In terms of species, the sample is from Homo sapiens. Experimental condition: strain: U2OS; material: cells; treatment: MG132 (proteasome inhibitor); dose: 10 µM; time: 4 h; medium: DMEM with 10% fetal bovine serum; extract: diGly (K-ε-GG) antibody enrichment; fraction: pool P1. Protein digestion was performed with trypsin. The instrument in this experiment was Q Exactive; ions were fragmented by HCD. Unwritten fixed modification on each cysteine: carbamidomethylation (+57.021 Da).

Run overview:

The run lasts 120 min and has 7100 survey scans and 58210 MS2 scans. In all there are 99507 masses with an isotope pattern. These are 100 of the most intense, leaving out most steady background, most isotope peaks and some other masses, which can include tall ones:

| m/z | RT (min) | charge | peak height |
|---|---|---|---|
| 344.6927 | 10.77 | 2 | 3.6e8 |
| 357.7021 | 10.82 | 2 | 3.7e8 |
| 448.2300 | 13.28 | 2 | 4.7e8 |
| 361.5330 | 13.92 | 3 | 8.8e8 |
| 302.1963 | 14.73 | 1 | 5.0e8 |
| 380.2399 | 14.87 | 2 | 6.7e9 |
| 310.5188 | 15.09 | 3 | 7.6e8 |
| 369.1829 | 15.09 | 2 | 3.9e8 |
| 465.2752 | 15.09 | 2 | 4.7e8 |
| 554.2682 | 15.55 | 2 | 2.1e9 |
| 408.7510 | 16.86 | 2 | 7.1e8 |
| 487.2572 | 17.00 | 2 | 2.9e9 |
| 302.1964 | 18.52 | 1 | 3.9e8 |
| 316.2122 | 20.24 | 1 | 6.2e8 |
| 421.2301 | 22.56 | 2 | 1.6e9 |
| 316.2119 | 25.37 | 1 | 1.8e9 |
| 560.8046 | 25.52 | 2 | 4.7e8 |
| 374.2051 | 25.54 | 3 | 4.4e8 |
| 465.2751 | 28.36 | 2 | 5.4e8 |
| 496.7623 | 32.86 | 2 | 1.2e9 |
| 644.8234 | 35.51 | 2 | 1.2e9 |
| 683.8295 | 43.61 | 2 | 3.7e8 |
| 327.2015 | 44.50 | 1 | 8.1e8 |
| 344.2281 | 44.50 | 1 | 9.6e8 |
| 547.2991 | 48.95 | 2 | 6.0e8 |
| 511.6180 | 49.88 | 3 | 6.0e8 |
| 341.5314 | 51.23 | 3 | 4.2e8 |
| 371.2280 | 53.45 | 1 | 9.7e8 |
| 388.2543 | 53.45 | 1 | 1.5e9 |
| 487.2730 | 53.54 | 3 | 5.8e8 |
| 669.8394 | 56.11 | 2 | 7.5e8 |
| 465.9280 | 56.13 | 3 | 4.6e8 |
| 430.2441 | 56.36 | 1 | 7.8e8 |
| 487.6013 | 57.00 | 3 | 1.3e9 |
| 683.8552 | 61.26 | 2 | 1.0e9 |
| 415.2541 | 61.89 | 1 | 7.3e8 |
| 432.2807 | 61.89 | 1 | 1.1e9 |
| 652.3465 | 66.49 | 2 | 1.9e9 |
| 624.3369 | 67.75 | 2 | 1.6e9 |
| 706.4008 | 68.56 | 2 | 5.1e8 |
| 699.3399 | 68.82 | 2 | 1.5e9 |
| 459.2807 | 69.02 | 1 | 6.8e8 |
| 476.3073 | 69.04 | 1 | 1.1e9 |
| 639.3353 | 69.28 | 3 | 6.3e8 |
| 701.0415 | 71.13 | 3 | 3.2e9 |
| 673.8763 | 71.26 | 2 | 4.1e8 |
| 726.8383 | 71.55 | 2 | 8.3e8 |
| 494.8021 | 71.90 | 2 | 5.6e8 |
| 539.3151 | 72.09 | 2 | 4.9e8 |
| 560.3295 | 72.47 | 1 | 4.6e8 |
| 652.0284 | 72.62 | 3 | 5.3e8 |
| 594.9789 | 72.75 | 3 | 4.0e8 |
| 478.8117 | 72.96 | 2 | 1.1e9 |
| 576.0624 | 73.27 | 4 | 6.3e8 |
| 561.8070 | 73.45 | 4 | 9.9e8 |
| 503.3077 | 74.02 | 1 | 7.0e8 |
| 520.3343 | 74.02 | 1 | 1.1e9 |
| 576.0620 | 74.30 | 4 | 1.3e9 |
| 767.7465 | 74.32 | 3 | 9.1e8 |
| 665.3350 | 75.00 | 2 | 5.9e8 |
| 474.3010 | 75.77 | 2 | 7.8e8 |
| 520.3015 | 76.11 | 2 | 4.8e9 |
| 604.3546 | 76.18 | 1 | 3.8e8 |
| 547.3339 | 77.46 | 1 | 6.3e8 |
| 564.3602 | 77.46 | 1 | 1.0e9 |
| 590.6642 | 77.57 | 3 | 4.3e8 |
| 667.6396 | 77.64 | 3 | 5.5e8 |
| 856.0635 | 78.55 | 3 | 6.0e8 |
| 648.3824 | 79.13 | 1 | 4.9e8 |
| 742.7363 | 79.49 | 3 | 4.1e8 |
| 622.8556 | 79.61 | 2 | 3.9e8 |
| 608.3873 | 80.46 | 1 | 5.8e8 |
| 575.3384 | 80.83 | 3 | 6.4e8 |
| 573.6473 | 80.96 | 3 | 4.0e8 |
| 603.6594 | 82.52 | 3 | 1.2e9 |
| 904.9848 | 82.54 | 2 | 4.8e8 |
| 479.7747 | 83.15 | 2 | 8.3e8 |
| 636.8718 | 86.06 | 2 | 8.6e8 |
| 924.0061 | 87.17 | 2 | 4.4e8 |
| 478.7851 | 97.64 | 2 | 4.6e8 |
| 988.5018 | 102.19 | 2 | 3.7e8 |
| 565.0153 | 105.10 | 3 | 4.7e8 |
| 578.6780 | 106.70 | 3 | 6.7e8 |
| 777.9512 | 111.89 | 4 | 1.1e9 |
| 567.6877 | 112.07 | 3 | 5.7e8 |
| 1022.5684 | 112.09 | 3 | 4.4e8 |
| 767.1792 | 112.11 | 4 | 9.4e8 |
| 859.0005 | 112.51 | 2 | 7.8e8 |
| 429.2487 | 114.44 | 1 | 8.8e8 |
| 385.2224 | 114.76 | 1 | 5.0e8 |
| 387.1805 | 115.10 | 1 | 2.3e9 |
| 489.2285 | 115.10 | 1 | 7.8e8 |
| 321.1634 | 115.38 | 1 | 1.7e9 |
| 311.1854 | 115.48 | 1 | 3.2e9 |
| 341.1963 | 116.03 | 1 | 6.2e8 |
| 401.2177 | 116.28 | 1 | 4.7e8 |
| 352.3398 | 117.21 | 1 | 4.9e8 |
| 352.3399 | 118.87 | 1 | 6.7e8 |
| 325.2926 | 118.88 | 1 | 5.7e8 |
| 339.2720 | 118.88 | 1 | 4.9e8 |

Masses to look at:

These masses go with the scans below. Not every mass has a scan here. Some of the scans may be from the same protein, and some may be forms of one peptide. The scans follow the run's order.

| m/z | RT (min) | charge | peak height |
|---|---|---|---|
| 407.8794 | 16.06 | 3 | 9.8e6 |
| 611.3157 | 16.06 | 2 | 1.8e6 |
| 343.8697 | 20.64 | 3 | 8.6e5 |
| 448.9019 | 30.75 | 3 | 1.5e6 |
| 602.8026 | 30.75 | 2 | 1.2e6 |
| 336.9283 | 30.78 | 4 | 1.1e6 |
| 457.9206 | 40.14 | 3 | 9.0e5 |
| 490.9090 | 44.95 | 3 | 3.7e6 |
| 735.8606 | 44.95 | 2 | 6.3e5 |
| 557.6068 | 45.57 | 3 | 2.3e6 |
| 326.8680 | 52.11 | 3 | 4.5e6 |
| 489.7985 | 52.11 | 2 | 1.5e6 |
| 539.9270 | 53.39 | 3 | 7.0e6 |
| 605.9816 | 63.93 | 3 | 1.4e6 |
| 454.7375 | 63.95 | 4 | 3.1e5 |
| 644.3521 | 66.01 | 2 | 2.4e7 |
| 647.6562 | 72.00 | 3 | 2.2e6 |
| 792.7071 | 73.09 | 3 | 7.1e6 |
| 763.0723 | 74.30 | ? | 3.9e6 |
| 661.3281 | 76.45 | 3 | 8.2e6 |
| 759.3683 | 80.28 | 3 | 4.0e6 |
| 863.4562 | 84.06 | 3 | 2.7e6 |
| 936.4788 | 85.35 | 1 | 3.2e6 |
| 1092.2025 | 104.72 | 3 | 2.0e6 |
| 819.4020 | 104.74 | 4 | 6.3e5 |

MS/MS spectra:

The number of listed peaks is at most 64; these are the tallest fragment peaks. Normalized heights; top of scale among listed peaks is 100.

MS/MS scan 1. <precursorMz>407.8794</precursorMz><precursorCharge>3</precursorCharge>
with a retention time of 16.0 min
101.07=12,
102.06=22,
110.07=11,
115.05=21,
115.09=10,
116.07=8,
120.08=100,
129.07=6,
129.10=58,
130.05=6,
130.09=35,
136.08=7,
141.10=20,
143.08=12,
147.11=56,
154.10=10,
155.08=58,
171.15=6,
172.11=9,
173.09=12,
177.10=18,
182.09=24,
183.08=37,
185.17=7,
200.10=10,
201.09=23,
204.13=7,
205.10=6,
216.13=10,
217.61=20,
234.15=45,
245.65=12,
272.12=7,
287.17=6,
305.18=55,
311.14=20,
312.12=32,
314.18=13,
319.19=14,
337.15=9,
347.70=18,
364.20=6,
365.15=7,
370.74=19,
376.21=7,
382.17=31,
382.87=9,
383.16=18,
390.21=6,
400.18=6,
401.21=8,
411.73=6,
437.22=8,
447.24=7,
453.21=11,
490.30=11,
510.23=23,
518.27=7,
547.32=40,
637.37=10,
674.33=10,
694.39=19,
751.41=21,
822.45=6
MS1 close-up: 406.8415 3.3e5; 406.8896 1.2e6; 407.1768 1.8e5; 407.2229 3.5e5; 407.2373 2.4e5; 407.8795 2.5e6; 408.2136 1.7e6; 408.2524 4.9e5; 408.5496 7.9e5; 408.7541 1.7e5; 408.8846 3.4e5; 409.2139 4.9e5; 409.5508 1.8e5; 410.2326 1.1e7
Ions assigned:
a1: 101.07
immonium E: 102.06
int(AA-CO): 115.09
immonium F: 120.08
int(AG): 129.07
y1-H2O: 129.10
y1-NH3: 130.09
int(AA): 143.08
y1: 147.11
a2: 172.11
int(AE-CO): 173.09
int(GF-CO): 177.10
b2-H2O: 182.09
b2-NH3: 183.08
b2: 200.10
int(AE): 201.09
int(GF): 205.10
y2-H2O: 216.13
y2: 234.15
int(AEA): 272.12
y3-H2O: 287.17
y3: 305.18
b3-H2O: 311.14
b3-NH3: 312.12
int(K[GG]A): 314.18
y5++: 347.70
y6++: 376.21
b4-H2O: 382.17
b4-NH3: 383.16
int(FK[GG]): 390.21
b4: 400.18
int(K[GG]AS): 401.21
y7++: 411.73
int(GFK[GG]): 447.24
b5-H2O: 453.21
b6-H2O: 510.23
int(AGFK[GG]): 518.27
y4: 547.32
y5: 694.39
y6: 751.41
y7: 822.45
Best match: QAEAAGFK[GG]ASK
Posterior probability: 99%
Source protein: Intraflagellar transport protein 56 (IFT56, A0AVF1)

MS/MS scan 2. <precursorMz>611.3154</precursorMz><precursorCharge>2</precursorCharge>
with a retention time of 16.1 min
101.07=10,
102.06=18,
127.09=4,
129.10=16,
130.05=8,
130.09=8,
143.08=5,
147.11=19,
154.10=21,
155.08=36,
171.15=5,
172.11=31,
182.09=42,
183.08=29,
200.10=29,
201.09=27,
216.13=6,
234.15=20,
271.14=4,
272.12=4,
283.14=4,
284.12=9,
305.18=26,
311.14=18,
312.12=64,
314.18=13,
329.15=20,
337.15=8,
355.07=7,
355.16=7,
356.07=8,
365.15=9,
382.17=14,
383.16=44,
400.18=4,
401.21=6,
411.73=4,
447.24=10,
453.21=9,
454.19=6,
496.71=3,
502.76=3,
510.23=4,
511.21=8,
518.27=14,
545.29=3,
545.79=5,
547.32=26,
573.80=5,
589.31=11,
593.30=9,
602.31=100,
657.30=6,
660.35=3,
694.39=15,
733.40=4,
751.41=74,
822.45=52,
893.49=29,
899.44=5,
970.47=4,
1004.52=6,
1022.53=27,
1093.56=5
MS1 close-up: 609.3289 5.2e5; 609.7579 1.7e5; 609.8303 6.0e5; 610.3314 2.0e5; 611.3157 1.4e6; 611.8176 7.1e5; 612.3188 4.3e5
The same neutral mass as scan 1, at another charge and at about the same time. Recurring here: that scan's y1, y2, y3, y4, y5, y6, y7 and y7++.
Ions assigned:
a1: 101.07
immonium E: 102.06
y1-H2O: 129.10
y1-NH3: 130.09
int(AA): 143.08
y1: 147.11
a2: 172.11
b2-H2O: 182.09
b2-NH3: 183.08
b2: 200.10
int(AE): 201.09
y2-H2O: 216.13
y2: 234.15
int(AEA): 272.12
y3: 305.18
b3-H2O: 311.14
b3-NH3: 312.12
int(K[GG]A): 314.18
b3: 329.15
b4-H2O: 382.17
b4-NH3: 383.16
b4: 400.18
int(K[GG]AS): 401.21
y7++: 411.73
int(GFK[GG]): 447.24
b5-H2O: 453.21
b5-NH3: 454.19
y9-H2O++: 502.76
b6-H2O: 510.23
b6-NH3: 511.21
int(AGFK[GG]): 518.27
y4: 547.32
precursor-H2O++: 602.31
b7-H2O: 657.30
y5: 694.39
y6-H2O: 733.40
y6: 751.41
y7: 822.45
y8: 893.49
b8-H2O: 899.44
b9-H2O: 970.47
y9-H2O: 1004.52
y9: 1022.53
y10: 1093.56
Best match: QAEAAGFK[GG]ASK
Posterior probability: 99%
Source protein: Intraflagellar transport protein 56 (IFT56, A0AVF1)

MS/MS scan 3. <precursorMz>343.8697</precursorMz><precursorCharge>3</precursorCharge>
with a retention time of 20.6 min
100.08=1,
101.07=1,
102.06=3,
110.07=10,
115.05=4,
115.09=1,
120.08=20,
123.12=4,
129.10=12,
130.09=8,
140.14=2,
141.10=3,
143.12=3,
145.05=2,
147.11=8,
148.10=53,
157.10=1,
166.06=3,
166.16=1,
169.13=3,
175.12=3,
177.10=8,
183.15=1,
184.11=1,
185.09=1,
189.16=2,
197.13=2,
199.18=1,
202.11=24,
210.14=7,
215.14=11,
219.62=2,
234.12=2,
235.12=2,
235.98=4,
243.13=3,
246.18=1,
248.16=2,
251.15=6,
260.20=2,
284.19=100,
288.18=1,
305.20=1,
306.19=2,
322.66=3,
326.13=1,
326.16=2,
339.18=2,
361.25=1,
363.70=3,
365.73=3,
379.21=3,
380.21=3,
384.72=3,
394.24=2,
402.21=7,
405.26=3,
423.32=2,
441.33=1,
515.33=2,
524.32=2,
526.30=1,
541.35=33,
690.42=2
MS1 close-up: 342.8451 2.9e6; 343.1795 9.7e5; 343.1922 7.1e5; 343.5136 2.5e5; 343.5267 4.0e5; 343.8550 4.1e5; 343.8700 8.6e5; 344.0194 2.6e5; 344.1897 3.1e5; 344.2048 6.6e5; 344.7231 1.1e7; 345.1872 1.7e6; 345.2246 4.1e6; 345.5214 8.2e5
Ions assigned:
immonium E: 102.06
y1-H2O: 129.10
y1-NH3: 130.09
y1: 147.11
a2: 215.14
b2: 243.13
y2: 248.16
y3: 361.25
y6++: 394.24
y5: 690.42
Best match: LEPSK[GG]ITK
Posterior probability: 90%
Source protein: ATP synthase F(1) complex subunit alpha, mitochondrial (ATP5F1A, P25705)

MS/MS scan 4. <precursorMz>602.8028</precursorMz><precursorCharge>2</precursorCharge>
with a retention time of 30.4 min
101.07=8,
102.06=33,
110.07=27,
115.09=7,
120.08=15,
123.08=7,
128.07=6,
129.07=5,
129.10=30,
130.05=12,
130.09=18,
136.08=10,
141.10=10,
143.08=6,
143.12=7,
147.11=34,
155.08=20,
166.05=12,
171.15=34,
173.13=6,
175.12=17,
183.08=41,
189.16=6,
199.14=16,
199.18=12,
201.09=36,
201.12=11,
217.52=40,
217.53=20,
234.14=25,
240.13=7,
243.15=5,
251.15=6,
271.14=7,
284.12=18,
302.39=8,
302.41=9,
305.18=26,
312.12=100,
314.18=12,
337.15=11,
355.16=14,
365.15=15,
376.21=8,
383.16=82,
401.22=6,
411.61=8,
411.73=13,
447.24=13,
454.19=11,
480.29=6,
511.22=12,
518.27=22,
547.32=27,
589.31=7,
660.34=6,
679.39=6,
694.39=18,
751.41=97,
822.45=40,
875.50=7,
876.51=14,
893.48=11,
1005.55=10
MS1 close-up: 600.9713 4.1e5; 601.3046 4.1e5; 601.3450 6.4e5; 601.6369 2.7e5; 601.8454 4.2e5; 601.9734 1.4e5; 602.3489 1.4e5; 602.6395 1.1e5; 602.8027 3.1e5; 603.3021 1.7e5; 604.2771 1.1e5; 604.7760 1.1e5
Compared with scan 2, the neutral mass is about 17.03 Da lighter. Recurring here: that scan's y2, y3, y4, y5, y6, y7, y7++ and y8. Shifted by that mass: that scan's b2 to 183.08, b3 to 312.12, b4 to 383.16.
Ions assigned:
immonium Q: 101.07
immonium E: 102.06
int(AA-CO): 115.09
immonium F: 120.08
int(AG): 129.07
y1-H2O: 129.10
y1-NH3: 130.09
int(AA): 143.08
y1: 147.11
a2: 155.08
b2: 183.08
int(AE): 201.09
y2: 234.14
a3: 284.12
y3: 305.18
b3: 312.12
int(K[GG]A): 314.18
a4: 355.16
b4-H2O: 365.15
y6++: 376.21
b4: 383.16
int(K[GG]AS): 401.22
y7++: 411.73
int(GFK[GG]): 447.24
b5: 454.19
b6: 511.22
int(AGFK[GG]): 518.27
y4: 547.32
y5: 694.39
y6: 751.41
y7: 822.45
y8: 893.48
Best match: [Gln->pyro-Glu]-QAEAAGFK[GG]ASK
Posterior probability: 99%
Source protein: Intraflagellar transport protein 56 (IFT56, A0AVF1)

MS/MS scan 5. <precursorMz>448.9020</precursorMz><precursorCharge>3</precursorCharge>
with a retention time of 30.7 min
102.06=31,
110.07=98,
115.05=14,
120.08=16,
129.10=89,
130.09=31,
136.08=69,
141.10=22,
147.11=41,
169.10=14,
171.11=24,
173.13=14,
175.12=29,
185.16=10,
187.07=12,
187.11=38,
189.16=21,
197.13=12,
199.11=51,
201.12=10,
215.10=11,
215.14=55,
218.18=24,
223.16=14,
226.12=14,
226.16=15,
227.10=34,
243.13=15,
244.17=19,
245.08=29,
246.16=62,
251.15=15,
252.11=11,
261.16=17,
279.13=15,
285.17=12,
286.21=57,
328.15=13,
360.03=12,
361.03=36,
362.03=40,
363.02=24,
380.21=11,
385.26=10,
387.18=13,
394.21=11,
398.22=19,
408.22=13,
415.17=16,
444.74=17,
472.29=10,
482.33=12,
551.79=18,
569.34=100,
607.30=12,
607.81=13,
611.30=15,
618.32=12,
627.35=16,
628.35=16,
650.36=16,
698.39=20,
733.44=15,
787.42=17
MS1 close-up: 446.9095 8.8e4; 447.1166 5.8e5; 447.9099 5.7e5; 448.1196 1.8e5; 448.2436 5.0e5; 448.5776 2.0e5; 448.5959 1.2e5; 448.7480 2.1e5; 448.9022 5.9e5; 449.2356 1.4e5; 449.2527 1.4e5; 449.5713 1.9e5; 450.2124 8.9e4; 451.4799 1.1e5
Ions assigned:
immonium E: 102.06
immonium H: 110.07
immonium F: 120.08
y1-H2O: 129.10
y1-NH3: 130.09
y1: 147.11
a2: 215.14
b2: 243.13
y2: 261.16
y5++: 394.21
y3: 408.22
y6++: 444.74
y8++: 551.79
y9-H2O++: 607.30
y9-H2O++ isotope: 607.81
y4: 650.36
y5: 787.42
Best match: LEDVTHK[GG]FNK
Posterior probability: 99%
Source protein: Inositol polyphosphate multikinase (IPMK, Q8NFU5)

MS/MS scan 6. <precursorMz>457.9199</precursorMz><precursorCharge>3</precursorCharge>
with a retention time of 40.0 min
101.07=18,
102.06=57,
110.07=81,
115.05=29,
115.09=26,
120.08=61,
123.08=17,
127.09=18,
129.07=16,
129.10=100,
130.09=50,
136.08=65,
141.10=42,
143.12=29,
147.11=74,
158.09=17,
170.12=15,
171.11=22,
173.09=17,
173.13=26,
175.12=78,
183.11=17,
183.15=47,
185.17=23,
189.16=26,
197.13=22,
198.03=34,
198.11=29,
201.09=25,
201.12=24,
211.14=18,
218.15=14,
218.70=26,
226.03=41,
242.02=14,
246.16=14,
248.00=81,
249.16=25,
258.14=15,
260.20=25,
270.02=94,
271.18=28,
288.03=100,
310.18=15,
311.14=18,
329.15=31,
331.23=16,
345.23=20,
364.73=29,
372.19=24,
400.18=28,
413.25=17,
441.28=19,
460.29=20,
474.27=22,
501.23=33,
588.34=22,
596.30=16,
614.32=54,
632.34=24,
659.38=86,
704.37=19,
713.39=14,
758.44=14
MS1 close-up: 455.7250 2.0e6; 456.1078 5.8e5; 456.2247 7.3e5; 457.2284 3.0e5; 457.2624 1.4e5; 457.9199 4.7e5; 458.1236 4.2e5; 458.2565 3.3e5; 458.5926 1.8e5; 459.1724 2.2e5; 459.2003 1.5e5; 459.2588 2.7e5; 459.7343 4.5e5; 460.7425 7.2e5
Ions assigned:
immonium Q: 101.07
immonium E: 102.06
y1-H2O: 129.10
y1-NH3: 130.09
y1: 147.11
y2: 260.20
int(AEQ-H2O): 311.14
int(AEQ): 329.15
y3: 331.23
b2: 372.19
int(AEQA): 400.18
y4-H2O: 441.28
b3: 501.23
y5: 588.34
b4-H2O: 596.30
b4: 614.32
y6: 659.38
b5: 713.39
y7: 758.44
Best match: K[GG]EELVAEQAIK
Posterior probability: 90%
Alternatives: K[GG]EELVAEQALK [5%]
Mass alone cannot separate the I and L versions.
Source protein: eIF5-mimic protein 2 (BZW1, Q7L1Q6) (or a close relative)

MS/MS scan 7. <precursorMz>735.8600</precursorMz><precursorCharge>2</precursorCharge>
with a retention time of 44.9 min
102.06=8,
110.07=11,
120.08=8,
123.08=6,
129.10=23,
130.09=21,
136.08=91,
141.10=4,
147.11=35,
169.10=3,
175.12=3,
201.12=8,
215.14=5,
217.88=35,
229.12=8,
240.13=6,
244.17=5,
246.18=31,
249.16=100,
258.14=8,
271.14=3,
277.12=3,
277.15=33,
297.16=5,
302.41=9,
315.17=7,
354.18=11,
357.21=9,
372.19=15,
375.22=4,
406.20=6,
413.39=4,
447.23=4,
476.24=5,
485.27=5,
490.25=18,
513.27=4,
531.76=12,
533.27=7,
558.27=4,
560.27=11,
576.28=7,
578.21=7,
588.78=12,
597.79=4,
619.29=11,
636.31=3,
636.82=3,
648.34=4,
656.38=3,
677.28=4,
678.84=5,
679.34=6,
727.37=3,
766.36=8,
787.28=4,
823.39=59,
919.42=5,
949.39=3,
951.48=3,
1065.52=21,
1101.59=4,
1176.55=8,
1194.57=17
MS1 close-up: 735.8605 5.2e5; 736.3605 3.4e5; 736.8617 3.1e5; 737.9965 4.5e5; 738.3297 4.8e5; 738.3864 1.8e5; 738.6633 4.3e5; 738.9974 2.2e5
Ions assigned:
immonium E: 102.06
immonium F: 120.08
y1-H2O: 129.10
y1-NH3: 130.09
immonium Y: 136.08
y1: 147.11
int(EV-CO): 201.12
int(EV): 229.12
y2: 246.18
a2: 249.16
int(FE): 277.12
b2: 277.15
int(EK[GG]-H2O): 354.18
y3-H2O: 357.21
int(EK[GG]): 372.19
y3: 375.22
b3: 406.20
int(K[GG]GF): 447.23
int(LEK[GG]): 485.27
y4: 490.25
y8++: 533.27
int(EK[GG]GF): 576.28
y9-H2O++: 588.78
y9++: 597.79
y5: 619.29
b4: 648.34
y6: 766.36
y7: 823.39
y8: 1065.52
y9-H2O: 1176.55
y9: 1194.57
Best match: YLEK[GG]GFEDEVK
Posterior probability: 99%
Source protein: eIF5-mimic protein 2 (BZW1, Q7L1Q6)

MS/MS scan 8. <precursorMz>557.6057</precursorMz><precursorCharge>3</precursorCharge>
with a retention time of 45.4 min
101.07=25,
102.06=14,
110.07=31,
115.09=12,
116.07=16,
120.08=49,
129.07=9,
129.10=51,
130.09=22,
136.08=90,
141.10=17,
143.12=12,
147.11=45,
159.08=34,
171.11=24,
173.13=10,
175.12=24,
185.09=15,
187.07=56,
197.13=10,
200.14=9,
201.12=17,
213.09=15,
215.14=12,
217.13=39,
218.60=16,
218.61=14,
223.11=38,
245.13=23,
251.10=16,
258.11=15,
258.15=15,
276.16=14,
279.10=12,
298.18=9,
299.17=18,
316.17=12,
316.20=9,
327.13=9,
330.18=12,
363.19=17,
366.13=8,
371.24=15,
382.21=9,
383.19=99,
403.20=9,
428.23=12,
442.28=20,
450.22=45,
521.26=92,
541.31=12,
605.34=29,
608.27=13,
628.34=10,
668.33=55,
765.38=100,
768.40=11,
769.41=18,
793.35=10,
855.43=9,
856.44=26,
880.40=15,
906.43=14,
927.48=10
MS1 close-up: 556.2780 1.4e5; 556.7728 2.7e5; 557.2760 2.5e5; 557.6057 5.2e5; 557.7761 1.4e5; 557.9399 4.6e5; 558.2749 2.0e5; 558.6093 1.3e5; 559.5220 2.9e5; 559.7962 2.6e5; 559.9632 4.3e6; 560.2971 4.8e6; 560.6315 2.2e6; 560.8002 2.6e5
Ions assigned:
immonium Q: 101.07
immonium E: 102.06
immonium F: 120.08
y1-H2O: 129.10
y1-NH3: 130.09
immonium Y: 136.08
a2: 143.12
y1: 147.11
int(AS): 159.08
b2: 171.11
int(DP-CO): 185.09
int(DP): 213.09
int(PF-CO): 217.13
int(SY-CO): 223.11
int(PF): 245.13
int(SY): 251.10
y2-H2O: 258.15
y2: 276.16
int(YD): 279.10
b3: 299.17
int(PFA): 316.17
int(K[GG]S): 330.18
y3: 363.19
int(SYD): 366.13
y7++: 383.19
int(PFAS): 403.20
int(GQK[GG]): 428.23
y4: 450.22
y5: 521.26
b4: 541.31
int(K[GG]SYD): 608.27
b5: 628.34
y6: 668.33
y7: 765.38
y8: 880.40
b7: 906.43
Best match: IGQK[GG]SYDPFASSEK
Posterior probability: 99%
Source protein: Inositol polyphosphate multikinase (IPMK, Q8NFU5)

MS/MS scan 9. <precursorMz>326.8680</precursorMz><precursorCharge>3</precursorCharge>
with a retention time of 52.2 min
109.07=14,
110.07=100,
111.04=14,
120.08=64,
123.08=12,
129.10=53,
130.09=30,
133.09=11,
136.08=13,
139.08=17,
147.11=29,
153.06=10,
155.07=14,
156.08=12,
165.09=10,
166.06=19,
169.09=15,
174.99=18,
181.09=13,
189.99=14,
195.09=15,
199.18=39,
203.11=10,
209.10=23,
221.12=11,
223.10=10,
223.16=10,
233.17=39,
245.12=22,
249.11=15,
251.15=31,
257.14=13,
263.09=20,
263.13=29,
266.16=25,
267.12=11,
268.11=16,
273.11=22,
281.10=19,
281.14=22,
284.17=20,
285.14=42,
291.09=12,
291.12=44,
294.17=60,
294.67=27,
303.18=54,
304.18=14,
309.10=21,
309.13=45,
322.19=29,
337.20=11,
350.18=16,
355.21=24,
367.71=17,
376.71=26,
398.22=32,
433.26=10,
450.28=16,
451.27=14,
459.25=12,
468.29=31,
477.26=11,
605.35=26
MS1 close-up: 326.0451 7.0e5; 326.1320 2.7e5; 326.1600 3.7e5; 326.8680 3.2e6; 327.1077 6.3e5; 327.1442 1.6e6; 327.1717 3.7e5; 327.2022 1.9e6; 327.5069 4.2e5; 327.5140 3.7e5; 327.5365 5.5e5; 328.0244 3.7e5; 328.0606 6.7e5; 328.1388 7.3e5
Ions assigned:
immonium H: 110.07
immonium F: 120.08
y1-H2O: 129.10
y1-NH3: 130.09
y1: 147.11
a2: 199.18
y2-H2O: 266.16
y2: 284.17
y5-NH3++: 294.67
y5++: 303.18
int(HLA): 322.19
y3-H2O: 337.20
y3: 355.21
y6++: 376.71
int(LFH): 398.22
y7++: 433.26
y4-H2O: 450.28
y4-NH3: 451.27
int(HLAH): 459.25
y4: 468.29
y5: 605.35
Best match: LLFHLAHK
Posterior probability: 99%
Source protein: Intraflagellar transport protein 56 (IFT56, A0AVF1)

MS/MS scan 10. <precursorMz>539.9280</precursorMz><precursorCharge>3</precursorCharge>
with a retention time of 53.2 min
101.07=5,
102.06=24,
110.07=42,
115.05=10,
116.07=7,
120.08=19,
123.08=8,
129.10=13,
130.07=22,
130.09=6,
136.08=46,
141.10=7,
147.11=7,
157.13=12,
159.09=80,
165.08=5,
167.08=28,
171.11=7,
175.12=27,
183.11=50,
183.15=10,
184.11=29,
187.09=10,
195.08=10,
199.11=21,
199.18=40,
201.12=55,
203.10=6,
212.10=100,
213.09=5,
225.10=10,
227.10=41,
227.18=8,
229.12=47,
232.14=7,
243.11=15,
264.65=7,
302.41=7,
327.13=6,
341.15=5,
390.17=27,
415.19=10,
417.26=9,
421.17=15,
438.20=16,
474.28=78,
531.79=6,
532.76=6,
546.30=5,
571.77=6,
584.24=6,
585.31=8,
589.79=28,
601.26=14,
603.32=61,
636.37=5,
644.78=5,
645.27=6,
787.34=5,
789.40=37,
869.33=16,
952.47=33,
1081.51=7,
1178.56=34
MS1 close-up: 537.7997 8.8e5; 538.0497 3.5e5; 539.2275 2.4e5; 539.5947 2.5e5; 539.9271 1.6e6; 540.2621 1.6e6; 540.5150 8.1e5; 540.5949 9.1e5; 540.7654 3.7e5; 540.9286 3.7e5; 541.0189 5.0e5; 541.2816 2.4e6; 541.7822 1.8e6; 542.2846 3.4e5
Ions assigned:
immonium E: 102.06
immonium Y: 136.08
immonium W: 159.09
y1: 175.12
int(PN-CO): 184.11
int(PE-CO): 199.11
a2: 201.12
int(PN): 212.10
int(DP): 213.09
int(PE): 227.10
b2: 229.12
int(DPN): 327.13
int(NPE): 341.15
int(PEY): 390.17
y2: 417.26
int(PNPE): 438.20
y3: 474.28
y4-H2O: 585.31
y8++: 589.79
int(PNPEY): 601.26
y4: 603.32
int(PNPEYW): 787.34
y5: 789.40
y6: 952.47
y7: 1081.51
y8: 1178.56
Best match: LDPNPEYWEGK[GG]R
Posterior probability: 99%
Source protein: Intraflagellar transport protein 56 (IFT56, A0AVF1)

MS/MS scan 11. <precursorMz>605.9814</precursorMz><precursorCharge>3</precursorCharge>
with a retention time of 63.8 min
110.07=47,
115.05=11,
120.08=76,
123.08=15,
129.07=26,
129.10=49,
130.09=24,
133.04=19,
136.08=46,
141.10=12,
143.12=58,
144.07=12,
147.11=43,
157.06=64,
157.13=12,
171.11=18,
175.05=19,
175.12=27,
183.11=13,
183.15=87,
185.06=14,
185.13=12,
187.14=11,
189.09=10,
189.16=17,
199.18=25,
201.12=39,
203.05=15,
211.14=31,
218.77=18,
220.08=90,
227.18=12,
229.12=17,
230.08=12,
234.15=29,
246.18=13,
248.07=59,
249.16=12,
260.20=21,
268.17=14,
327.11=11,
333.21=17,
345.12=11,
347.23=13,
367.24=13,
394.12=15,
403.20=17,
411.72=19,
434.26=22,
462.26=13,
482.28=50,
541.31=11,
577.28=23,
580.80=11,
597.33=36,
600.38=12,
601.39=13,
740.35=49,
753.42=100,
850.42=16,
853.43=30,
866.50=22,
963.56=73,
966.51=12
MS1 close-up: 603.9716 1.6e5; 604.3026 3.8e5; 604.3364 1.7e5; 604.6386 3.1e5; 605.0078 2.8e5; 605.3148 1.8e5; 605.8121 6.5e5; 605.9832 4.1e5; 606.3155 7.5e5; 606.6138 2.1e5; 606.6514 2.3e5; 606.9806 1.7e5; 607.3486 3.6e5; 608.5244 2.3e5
Ions assigned:
immonium H: 110.07
y1-H2O: 129.10
y1-NH3: 130.09
immonium Y: 136.08
y1: 147.11
b2: 230.08
y2: 234.15
y3: 347.23
int(YDD): 394.12
y4: 462.26
y5: 577.28
y6: 740.35
b7: 850.42
y7: 853.43
y8: 966.51
Best match: DNGK[GG]HALIIYDDLSK
Posterior probability: 99%
Source protein: ATP synthase F(1) complex subunit alpha, mitochondrial (ATP5F1A, P25705)

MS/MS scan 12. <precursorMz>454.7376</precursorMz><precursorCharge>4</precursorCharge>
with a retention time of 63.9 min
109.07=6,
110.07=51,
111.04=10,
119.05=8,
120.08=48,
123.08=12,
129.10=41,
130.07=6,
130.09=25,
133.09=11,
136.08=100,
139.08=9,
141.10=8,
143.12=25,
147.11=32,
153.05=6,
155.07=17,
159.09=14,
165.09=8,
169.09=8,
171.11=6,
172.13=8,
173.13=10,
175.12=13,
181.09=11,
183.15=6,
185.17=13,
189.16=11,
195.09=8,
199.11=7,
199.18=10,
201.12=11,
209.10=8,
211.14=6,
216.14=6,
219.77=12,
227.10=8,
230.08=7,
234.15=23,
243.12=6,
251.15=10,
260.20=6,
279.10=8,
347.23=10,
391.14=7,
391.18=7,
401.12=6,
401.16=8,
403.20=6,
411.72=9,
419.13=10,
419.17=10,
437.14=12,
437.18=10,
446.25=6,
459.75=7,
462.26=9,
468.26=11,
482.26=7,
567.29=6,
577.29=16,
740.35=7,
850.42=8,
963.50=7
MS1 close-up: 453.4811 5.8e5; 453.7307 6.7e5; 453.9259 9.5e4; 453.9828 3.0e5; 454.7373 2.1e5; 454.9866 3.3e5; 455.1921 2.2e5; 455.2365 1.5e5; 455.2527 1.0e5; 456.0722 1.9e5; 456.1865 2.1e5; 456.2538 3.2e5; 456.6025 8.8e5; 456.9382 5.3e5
The same neutral mass as scan 11, in a different charge state and at about the same time. Shared peaks include that scan's b2, b7, y1, y2, y3, y4, y5 and y6.
Ions assigned:
immonium H: 110.07
y1-H2O: 129.10
y1-NH3: 130.09
immonium Y: 136.08
y1: 147.11
y2-H2O: 216.14
b2: 230.08
y2: 234.15
y3: 347.23
y4: 462.26
b8++: 482.26
y5: 577.29
y6: 740.35
b7: 850.42
b8: 963.50
Best match: DNGK[GG]HALIIYDDLSK
Posterior probability: 99%
Source protein: ATP synthase F(1) complex subunit alpha, mitochondrial (ATP5F1A, P25705)

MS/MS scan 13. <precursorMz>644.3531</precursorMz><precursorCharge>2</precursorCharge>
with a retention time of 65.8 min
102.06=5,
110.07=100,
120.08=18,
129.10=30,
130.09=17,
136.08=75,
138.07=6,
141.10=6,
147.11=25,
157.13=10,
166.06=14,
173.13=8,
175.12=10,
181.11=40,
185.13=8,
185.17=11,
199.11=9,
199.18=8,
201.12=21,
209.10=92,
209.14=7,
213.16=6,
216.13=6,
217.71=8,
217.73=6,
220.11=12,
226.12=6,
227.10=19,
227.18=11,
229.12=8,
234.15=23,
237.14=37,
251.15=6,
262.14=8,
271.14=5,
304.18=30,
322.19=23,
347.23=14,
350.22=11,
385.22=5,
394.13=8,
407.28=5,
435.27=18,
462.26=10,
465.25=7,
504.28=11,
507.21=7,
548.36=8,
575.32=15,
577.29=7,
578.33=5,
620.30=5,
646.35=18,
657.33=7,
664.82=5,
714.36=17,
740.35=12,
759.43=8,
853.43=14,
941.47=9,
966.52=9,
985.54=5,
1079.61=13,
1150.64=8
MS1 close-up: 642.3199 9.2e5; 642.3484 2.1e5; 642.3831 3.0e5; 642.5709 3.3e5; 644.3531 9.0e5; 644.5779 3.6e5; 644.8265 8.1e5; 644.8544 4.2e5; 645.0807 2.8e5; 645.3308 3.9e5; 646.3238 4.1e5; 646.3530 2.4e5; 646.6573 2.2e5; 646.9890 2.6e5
Against scan 12, the neutral mass is about 528.23 Da lighter. Recurring here: scan 12's y1, y2, y3, y4, y5 and y6. Moved by the same mass: that scan's b7 to 322.19 (b3 here), b8 to 435.27 (b4 here).
Ions assigned:
immonium H: 110.07
y1-H2O: 129.10
y1-NH3: 130.09
immonium Y: 136.08
y1: 147.11
int(AL-CO): 157.13
int(LS-CO): 173.13
a2: 181.11
int(AL): 185.13
int(LI-CO): 199.18
int(LS): 201.12
b2: 209.10
y2-H2O: 216.13
int(LI): 227.18
int(DL): 229.12
y2: 234.15
b3-H2O: 304.18
b3: 322.19
y3: 347.23
int(YDD): 394.13
a4: 407.28
b4: 435.27
y4: 462.26
int(IYDD): 507.21
b5: 548.36
y5: 577.29
y6: 740.35
y7: 853.43
b8: 941.47
y8: 966.52
y9: 1079.61
y10: 1150.64
Best match: HALIIYDDLSK
Posterior probability: 99%
Source protein: ATP synthase F(1) complex subunit alpha, mitochondrial (ATP5F1A, P25705)

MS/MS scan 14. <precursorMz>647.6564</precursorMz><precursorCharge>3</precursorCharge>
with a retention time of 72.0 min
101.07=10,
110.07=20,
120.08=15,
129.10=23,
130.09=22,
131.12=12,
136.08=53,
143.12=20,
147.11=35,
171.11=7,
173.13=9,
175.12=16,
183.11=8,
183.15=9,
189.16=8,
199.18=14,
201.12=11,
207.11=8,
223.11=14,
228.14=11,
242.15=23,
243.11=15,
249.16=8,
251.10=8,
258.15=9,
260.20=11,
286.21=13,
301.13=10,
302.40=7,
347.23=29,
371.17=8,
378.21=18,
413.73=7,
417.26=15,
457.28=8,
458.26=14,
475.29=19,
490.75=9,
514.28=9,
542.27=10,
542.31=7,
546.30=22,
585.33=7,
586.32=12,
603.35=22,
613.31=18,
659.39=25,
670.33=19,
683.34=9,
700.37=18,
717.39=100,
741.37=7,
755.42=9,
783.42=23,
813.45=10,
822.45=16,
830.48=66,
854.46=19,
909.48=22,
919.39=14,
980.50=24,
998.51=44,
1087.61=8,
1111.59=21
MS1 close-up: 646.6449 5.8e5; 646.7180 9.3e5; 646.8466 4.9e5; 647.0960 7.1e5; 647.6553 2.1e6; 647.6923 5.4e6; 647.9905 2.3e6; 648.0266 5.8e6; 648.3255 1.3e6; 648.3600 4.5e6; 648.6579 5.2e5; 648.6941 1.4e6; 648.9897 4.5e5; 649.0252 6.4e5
Ions assigned:
immonium Y: 136.08
y1: 175.12
a2: 183.15
y2: 417.26
y3: 546.30
y4: 659.39
y5: 822.45
y6: 909.48
b8: 919.39
Best match: LPVM[Oxidation]M[Oxidation]DEALSYLEK[GG]R
Posterior probability: 99%
Source protein: Dolichyl-phosphate beta-glucosyltransferase (ALG5, Q9Y673)

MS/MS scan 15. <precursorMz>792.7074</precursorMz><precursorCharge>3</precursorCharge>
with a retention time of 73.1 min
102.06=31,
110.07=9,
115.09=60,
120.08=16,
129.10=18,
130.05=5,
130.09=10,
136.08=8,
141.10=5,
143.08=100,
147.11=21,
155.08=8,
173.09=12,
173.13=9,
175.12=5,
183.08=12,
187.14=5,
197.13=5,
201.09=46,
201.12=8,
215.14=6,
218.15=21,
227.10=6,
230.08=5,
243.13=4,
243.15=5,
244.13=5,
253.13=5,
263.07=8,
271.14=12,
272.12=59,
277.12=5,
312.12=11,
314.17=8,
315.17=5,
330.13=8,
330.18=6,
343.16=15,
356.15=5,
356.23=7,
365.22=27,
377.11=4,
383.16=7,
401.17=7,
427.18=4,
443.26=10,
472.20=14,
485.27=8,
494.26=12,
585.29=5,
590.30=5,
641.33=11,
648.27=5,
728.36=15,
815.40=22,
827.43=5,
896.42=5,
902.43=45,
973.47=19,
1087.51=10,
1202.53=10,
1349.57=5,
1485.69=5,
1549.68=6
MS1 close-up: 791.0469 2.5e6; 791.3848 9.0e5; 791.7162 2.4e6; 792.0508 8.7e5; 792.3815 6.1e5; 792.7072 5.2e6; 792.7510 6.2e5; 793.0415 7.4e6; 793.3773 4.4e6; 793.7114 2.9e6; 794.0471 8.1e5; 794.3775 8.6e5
Ions assigned:
immonium E: 102.06
a2: 115.09
immonium F: 120.08
y1-H2O: 129.10
y1-NH3: 130.09
b2: 143.08
y1: 147.11
int(AE-CO): 173.09
int(AE-H2O): 183.08
int(AE): 201.09
y2-NH3: 201.12
int(EL-CO): 215.14
y2: 218.15
int(DN): 230.08
int(EL): 243.13
a3: 244.13
int(M[Oxidation]D): 263.07
b3: 272.12
int(FE): 277.12
int(EAE-H2O): 312.12
int(AEL): 314.17
a4: 315.17
int(EAE): 330.13
int(K[GG]S): 330.18
b4: 343.16
int(LK[GG]): 356.23
y3: 365.22
int(M[Oxidation]DN): 377.11
int(AEAE): 401.17
int(LK[GG]S): 443.26
b5: 472.20
int(ELK[GG]): 485.27
y4: 494.26
b6: 585.29
int(K[GG]SLM[Oxidation]): 590.30
y5: 641.33
y6: 728.36
y7: 815.40
b7: 827.43
y15++: 896.42
y8: 902.43
y9: 973.47
y10: 1087.51
y11: 1202.53
y12: 1349.57
y14-CH4SO: 1485.69
y14: 1549.68
Best match: AAEAELK[GG]SLM[Oxidation]DNASSSFEFAK
Posterior probability: 99%
Source protein: Intraflagellar transport protein 56 (IFT56, A0AVF1)

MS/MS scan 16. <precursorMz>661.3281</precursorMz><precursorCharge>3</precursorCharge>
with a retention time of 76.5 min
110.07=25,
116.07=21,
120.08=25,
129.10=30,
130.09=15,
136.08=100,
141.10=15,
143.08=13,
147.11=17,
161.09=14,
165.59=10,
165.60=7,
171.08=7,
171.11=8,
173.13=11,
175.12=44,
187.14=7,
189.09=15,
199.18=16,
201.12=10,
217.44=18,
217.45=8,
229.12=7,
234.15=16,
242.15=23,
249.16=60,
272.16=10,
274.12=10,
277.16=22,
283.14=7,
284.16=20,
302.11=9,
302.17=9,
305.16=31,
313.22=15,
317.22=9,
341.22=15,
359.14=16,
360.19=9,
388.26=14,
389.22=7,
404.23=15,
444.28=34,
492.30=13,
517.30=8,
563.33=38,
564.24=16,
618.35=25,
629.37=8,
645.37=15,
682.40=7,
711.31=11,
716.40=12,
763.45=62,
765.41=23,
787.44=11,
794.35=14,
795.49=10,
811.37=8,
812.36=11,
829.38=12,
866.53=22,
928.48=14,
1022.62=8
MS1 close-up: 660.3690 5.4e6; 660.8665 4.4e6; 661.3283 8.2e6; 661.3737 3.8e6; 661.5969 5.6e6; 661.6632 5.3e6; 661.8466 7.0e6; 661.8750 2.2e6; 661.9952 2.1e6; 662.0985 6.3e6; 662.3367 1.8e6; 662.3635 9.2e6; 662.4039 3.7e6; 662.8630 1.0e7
Ions assigned:
immonium H: 110.07
immonium F: 120.08
y1-H2O: 129.10
y1-NH3: 130.09
immonium Y: 136.08
y1: 147.11
a2: 171.08
int(AGL): 242.15
y3: 317.22
y4: 388.26
y5: 517.30
b5: 564.24
y6: 618.35
b6: 711.31
y7: 765.41
b7-H2O: 794.35
b7: 812.36
y8: 928.48
Best match: [Gln->pyro-Glu]-QSVEHFTK[GG]YFTEAGLK
Posterior probability: 99%
Source protein: eIF5-mimic protein 2 (BZW1, Q7L1Q6)

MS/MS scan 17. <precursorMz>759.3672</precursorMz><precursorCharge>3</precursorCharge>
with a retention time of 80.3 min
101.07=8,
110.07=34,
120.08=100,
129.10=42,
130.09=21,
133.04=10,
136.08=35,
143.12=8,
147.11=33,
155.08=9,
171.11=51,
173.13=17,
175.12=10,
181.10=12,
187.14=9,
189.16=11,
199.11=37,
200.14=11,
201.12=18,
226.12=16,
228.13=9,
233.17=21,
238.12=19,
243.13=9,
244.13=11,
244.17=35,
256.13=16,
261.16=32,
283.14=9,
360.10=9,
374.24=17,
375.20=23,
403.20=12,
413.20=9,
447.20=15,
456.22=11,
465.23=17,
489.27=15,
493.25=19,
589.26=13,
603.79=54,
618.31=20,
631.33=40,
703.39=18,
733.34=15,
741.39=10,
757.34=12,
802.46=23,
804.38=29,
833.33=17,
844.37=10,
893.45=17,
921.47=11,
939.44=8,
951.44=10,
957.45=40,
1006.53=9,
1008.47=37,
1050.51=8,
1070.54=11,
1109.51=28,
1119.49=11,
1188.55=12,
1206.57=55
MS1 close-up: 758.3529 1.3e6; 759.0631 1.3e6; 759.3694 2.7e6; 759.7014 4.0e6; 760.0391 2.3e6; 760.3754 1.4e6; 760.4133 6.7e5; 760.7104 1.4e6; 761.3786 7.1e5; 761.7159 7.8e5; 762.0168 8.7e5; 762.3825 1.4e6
Ions assigned:
immonium F: 120.08
y1-H2O: 129.10
y1-NH3: 130.09
immonium Y: 136.08
y1: 147.11
int(PT-CO): 171.11
int(SL-CO): 173.13
int(PT-H2O): 181.10
int(PT): 199.11
int(IN-CO): 200.14
int(SL): 201.12
int(IN): 228.13
int(PTG-H2O): 238.12
y2-NH3: 244.13
int(PTG): 256.13
y2: 261.16
int(DED): 360.10
y3: 374.24
int(PTGF): 403.20
b3: 447.20
y4: 489.27
int(PTGFAD): 589.26
y11++: 603.79
y5: 618.31
y6: 733.34
b5: 757.34
y7: 804.38
b6: 844.37
b7-CH4SO: 893.45
b7-H2O: 939.44
y8: 951.44
b7: 957.45
y9: 1008.47
b8: 1070.54
y10: 1109.51
y11-H2O: 1188.55
y11: 1206.57
Best match: M[Oxidation]GK[GG]YFSLIPTGFADEDINK
Posterior probability: 99%
Source protein: Ethanolamine kinase 1 (ETNK1, Q9HBU6)

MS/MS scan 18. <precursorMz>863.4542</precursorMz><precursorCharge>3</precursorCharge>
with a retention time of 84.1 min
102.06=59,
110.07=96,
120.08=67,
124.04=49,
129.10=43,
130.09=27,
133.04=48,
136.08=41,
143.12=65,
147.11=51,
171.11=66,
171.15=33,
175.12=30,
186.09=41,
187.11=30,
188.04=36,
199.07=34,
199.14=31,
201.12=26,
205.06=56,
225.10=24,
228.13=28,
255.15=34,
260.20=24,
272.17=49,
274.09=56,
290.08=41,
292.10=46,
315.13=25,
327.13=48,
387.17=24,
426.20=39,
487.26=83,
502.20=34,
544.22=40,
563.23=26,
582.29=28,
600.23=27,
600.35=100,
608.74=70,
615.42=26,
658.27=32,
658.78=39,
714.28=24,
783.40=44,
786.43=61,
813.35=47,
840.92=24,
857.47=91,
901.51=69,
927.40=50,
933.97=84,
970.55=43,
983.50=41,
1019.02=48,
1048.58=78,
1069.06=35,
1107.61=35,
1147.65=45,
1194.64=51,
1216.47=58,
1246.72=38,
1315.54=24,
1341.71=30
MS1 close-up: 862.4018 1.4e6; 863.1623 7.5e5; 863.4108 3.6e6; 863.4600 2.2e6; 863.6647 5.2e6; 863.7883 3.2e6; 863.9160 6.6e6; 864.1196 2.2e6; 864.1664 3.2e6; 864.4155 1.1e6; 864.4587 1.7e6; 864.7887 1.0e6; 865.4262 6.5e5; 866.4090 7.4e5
Ions assigned:
immonium E: 102.06
immonium F: 120.08
y1-H2O: 129.10
y1-NH3: 130.09
y1: 147.11
b2: 205.06
y2: 260.20
b3-H2O: 274.09
b3: 292.10
int(PDN): 327.13
b4-H2O: 387.17
int(PDNV): 426.20
b5-NH3: 502.20
int(PDNVGV): 582.29
y4: 615.42
y15-NH3++: 857.47
y7: 901.51
y8: 1048.58
y9: 1147.65
y10: 1246.72
Best match: GM[Oxidation]SLNLEPDNVGVVVFGNDK[GG]LIK
Posterior probability: 90%
Source protein: ATP synthase F(1) complex subunit alpha, mitochondrial (ATP5F1A, P25705)
Probable co-eluting peptide: ANEFHDVNCEVVAVSVDSHFSHLAWINTPR [z=4] - y1 175.12, b2 186.09, y2 272.17, b3 315.13, y4 487.26, y5 600.35, b6 714.28, y6 786.43, b7 813.35, b8 927.40, y8 970.55, y9 1107.61, y10 1194.64, b10 1216.47, b11 1315.54, y11 1341.71

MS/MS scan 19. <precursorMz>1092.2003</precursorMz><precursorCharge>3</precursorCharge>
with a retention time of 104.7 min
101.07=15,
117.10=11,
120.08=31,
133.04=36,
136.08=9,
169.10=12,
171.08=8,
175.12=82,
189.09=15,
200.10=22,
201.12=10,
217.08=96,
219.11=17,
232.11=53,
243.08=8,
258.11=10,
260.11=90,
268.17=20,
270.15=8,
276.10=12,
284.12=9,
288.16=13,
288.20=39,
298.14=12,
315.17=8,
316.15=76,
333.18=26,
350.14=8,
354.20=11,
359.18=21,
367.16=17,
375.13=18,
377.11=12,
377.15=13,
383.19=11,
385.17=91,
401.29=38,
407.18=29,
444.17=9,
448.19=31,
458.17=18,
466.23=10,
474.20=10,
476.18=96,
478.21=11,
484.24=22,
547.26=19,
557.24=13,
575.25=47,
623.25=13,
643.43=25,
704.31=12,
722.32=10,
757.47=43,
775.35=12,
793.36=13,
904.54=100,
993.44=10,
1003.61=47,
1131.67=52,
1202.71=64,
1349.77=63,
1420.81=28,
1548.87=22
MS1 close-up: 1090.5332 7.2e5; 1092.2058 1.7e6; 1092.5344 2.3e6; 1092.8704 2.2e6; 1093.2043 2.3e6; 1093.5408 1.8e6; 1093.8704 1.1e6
Ions assigned:
immonium Q: 101.07
immonium F: 120.08
immonium C(cam): 133.04
y1: 175.12
a2: 189.09
int(AQ): 200.10
b2: 217.08
int(FA): 219.11
int(VC-CO): 232.11
int(QE): 258.11
int(VC): 260.11
int(M[Oxidation]Q): 276.10
a3: 288.16
y2: 288.20
b3-H2O: 298.14
b3: 316.15
int(VCV): 359.18
int(DVC): 375.13
int(TM[Oxidation]Q): 377.15
y3: 401.29
int(CVF): 407.18
int(AQED): 444.17
a4: 448.19
b4-H2O: 458.17
int(DVCV): 474.20
b4: 476.18
int(CVFA): 478.21
a5: 547.26
b5-H2O: 557.24
b5: 575.25
y4: 643.43
b6-H2O: 704.31
b6: 722.32
y5: 757.47
b7-H2O: 775.35
b7: 793.36
y6: 904.54
y7: 1003.61
y8: 1131.67
y9: 1202.71
y10: 1349.77
y11: 1420.81
y12: 1548.87
Best match: TDVCVFAAQEDLETM[Oxidation]QAFAQVFNK[GG]LIR
Posterior probability: 99%
Source protein: eIF5-mimic protein 2 (BZW1, Q7L1Q6)

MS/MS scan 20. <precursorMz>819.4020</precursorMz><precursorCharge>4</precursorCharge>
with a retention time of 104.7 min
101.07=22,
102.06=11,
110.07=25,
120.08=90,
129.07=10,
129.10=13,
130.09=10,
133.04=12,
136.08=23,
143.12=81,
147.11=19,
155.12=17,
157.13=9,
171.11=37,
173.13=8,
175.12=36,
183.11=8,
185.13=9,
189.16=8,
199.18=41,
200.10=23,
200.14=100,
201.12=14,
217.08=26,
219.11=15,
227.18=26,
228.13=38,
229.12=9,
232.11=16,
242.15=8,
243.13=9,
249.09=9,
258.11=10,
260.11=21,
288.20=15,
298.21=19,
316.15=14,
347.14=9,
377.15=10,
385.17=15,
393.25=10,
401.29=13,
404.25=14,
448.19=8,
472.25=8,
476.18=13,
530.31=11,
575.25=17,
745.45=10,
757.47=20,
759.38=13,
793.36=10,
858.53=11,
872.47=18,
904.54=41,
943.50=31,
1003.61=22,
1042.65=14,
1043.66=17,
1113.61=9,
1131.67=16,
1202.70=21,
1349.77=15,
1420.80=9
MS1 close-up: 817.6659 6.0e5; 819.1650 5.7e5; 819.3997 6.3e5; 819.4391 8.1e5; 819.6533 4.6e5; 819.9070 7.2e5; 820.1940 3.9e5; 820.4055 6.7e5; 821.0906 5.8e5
Same neutral mass as scan 19, in a different charge state and at about the same time. The peaks in common include scan 19's y3, y5, y6, y7, y8, y9, y10 and y11.
Ions assigned:
immonium Q: 101.07
immonium E: 102.06
immonium F: 120.08
immonium C(cam): 133.04
y1: 175.12
b2: 217.08
y2: 288.20
b3: 316.15
int(M[Oxidation]QA): 347.14
int(TM[Oxidation]Q): 377.15
y3: 401.29
a4: 448.19
b4: 476.18
b5: 575.25
y5: 757.47
b7: 793.36
y6: 904.54
y7: 1003.61
y8: 1131.67
y9: 1202.70
y10: 1349.77
y11: 1420.80
Best match: TDVCVFAAQEDLETM[Oxidation]QAFAQVFNK[GG]LIR
Posterior probability: 99%
Source protein: eIF5-mimic protein 2 (BZW1, Q7L1Q6)

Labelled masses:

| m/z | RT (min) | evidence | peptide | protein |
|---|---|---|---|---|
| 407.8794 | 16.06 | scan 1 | QAEAAGFK[GG]ASK | IFT56 |
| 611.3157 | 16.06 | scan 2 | QAEAAGFK[GG]ASK | IFT56 |
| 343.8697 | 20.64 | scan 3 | LEPSK[GG]ITK | ATP5F1A |
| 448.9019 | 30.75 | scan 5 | LEDVTHK[GG]FNK | IPMK |
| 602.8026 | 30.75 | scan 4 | [Gln->pyro-Glu]-QAEAAGFK[GG]ASK | IFT56 |
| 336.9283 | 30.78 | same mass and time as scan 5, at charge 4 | LEDVTHK[GG]FNK | IPMK |
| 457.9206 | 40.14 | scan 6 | K[GG]EELVAEQAIK | BZW1 (or a close relative) |
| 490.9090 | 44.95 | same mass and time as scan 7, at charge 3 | YLEK[GG]GFEDEVK | BZW1 |
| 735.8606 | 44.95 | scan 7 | YLEK[GG]GFEDEVK | BZW1 |
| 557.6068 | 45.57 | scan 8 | IGQK[GG]SYDPFASSEK | IPMK |
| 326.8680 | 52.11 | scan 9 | LLFHLAHK | IFT56 |
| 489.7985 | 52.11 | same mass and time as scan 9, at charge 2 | LLFHLAHK | IFT56 |
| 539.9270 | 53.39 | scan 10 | LDPNPEYWEGK[GG]R | IFT56 |
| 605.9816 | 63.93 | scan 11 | DNGK[GG]HALIIYDDLSK | ATP5F1A |
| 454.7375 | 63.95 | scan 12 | DNGK[GG]HALIIYDDLSK | ATP5F1A |
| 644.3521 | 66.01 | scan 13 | HALIIYDDLSK | ATP5F1A |
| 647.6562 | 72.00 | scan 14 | LPVM[Oxidation]M[Oxidation]DEALSYLEK[GG]R | ALG5 |
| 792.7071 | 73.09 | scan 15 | AAEAELK[GG]SLM[Oxidation]DNASSSFEFAK | IFT56 |
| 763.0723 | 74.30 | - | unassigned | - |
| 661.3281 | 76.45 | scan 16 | [Gln->pyro-Glu]-QSVEHFTK[GG]YFTEAGLK | BZW1 |
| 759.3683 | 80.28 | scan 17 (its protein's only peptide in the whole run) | M[Oxidation]GK[GG]YFSLIPTGFADEDINK | ETNK1 (rests on one peptide) |
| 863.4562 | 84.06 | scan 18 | GM[Oxidation]SLNLEPDNVGVVVFGNDK[GG]LIK | ATP5F1A |
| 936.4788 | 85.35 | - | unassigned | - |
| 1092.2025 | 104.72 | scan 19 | TDVCVFAAQEDLETM[Oxidation]QAFAQVFNK[GG]LIR | BZW1 |
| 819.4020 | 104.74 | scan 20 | TDVCVFAAQEDLETM[Oxidation]QAFAQVFNK[GG]LIR | BZW1 |

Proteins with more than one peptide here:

- Scans 1, 2, 4, 9, 10 and 15: 4 peptides of Intraflagellar transport protein 56 (IFT56, A0AVF1). These scans cover residues 109-119, 126-133, 237-257 and 490-501 of its 554 residues.
- Scans 3, 11, 12, 13 and 18: 4 peptides of ATP synthase F(1) complex subunit alpha, mitochondrial (ATP5F1A, P25705). These scans cover residues 104-126, 302-316 and 499-506 of its 553 residues.
- Scans 5 and 8: 2 peptides of Inositol polyphosphate multikinase (IPMK, Q8NFU5). These scans cover residues 130-139 and 147-160 of its 416 residues.
- Scans 6, 7, 16, 19 and 20: 4 peptides of eIF5-mimic protein 2 (BZW1, Q7L1Q6). These scans cover residues 93-119, 123-133, 224-239 and 309-319 of its 419 residues. 1 of the peptides could also come from a close relative.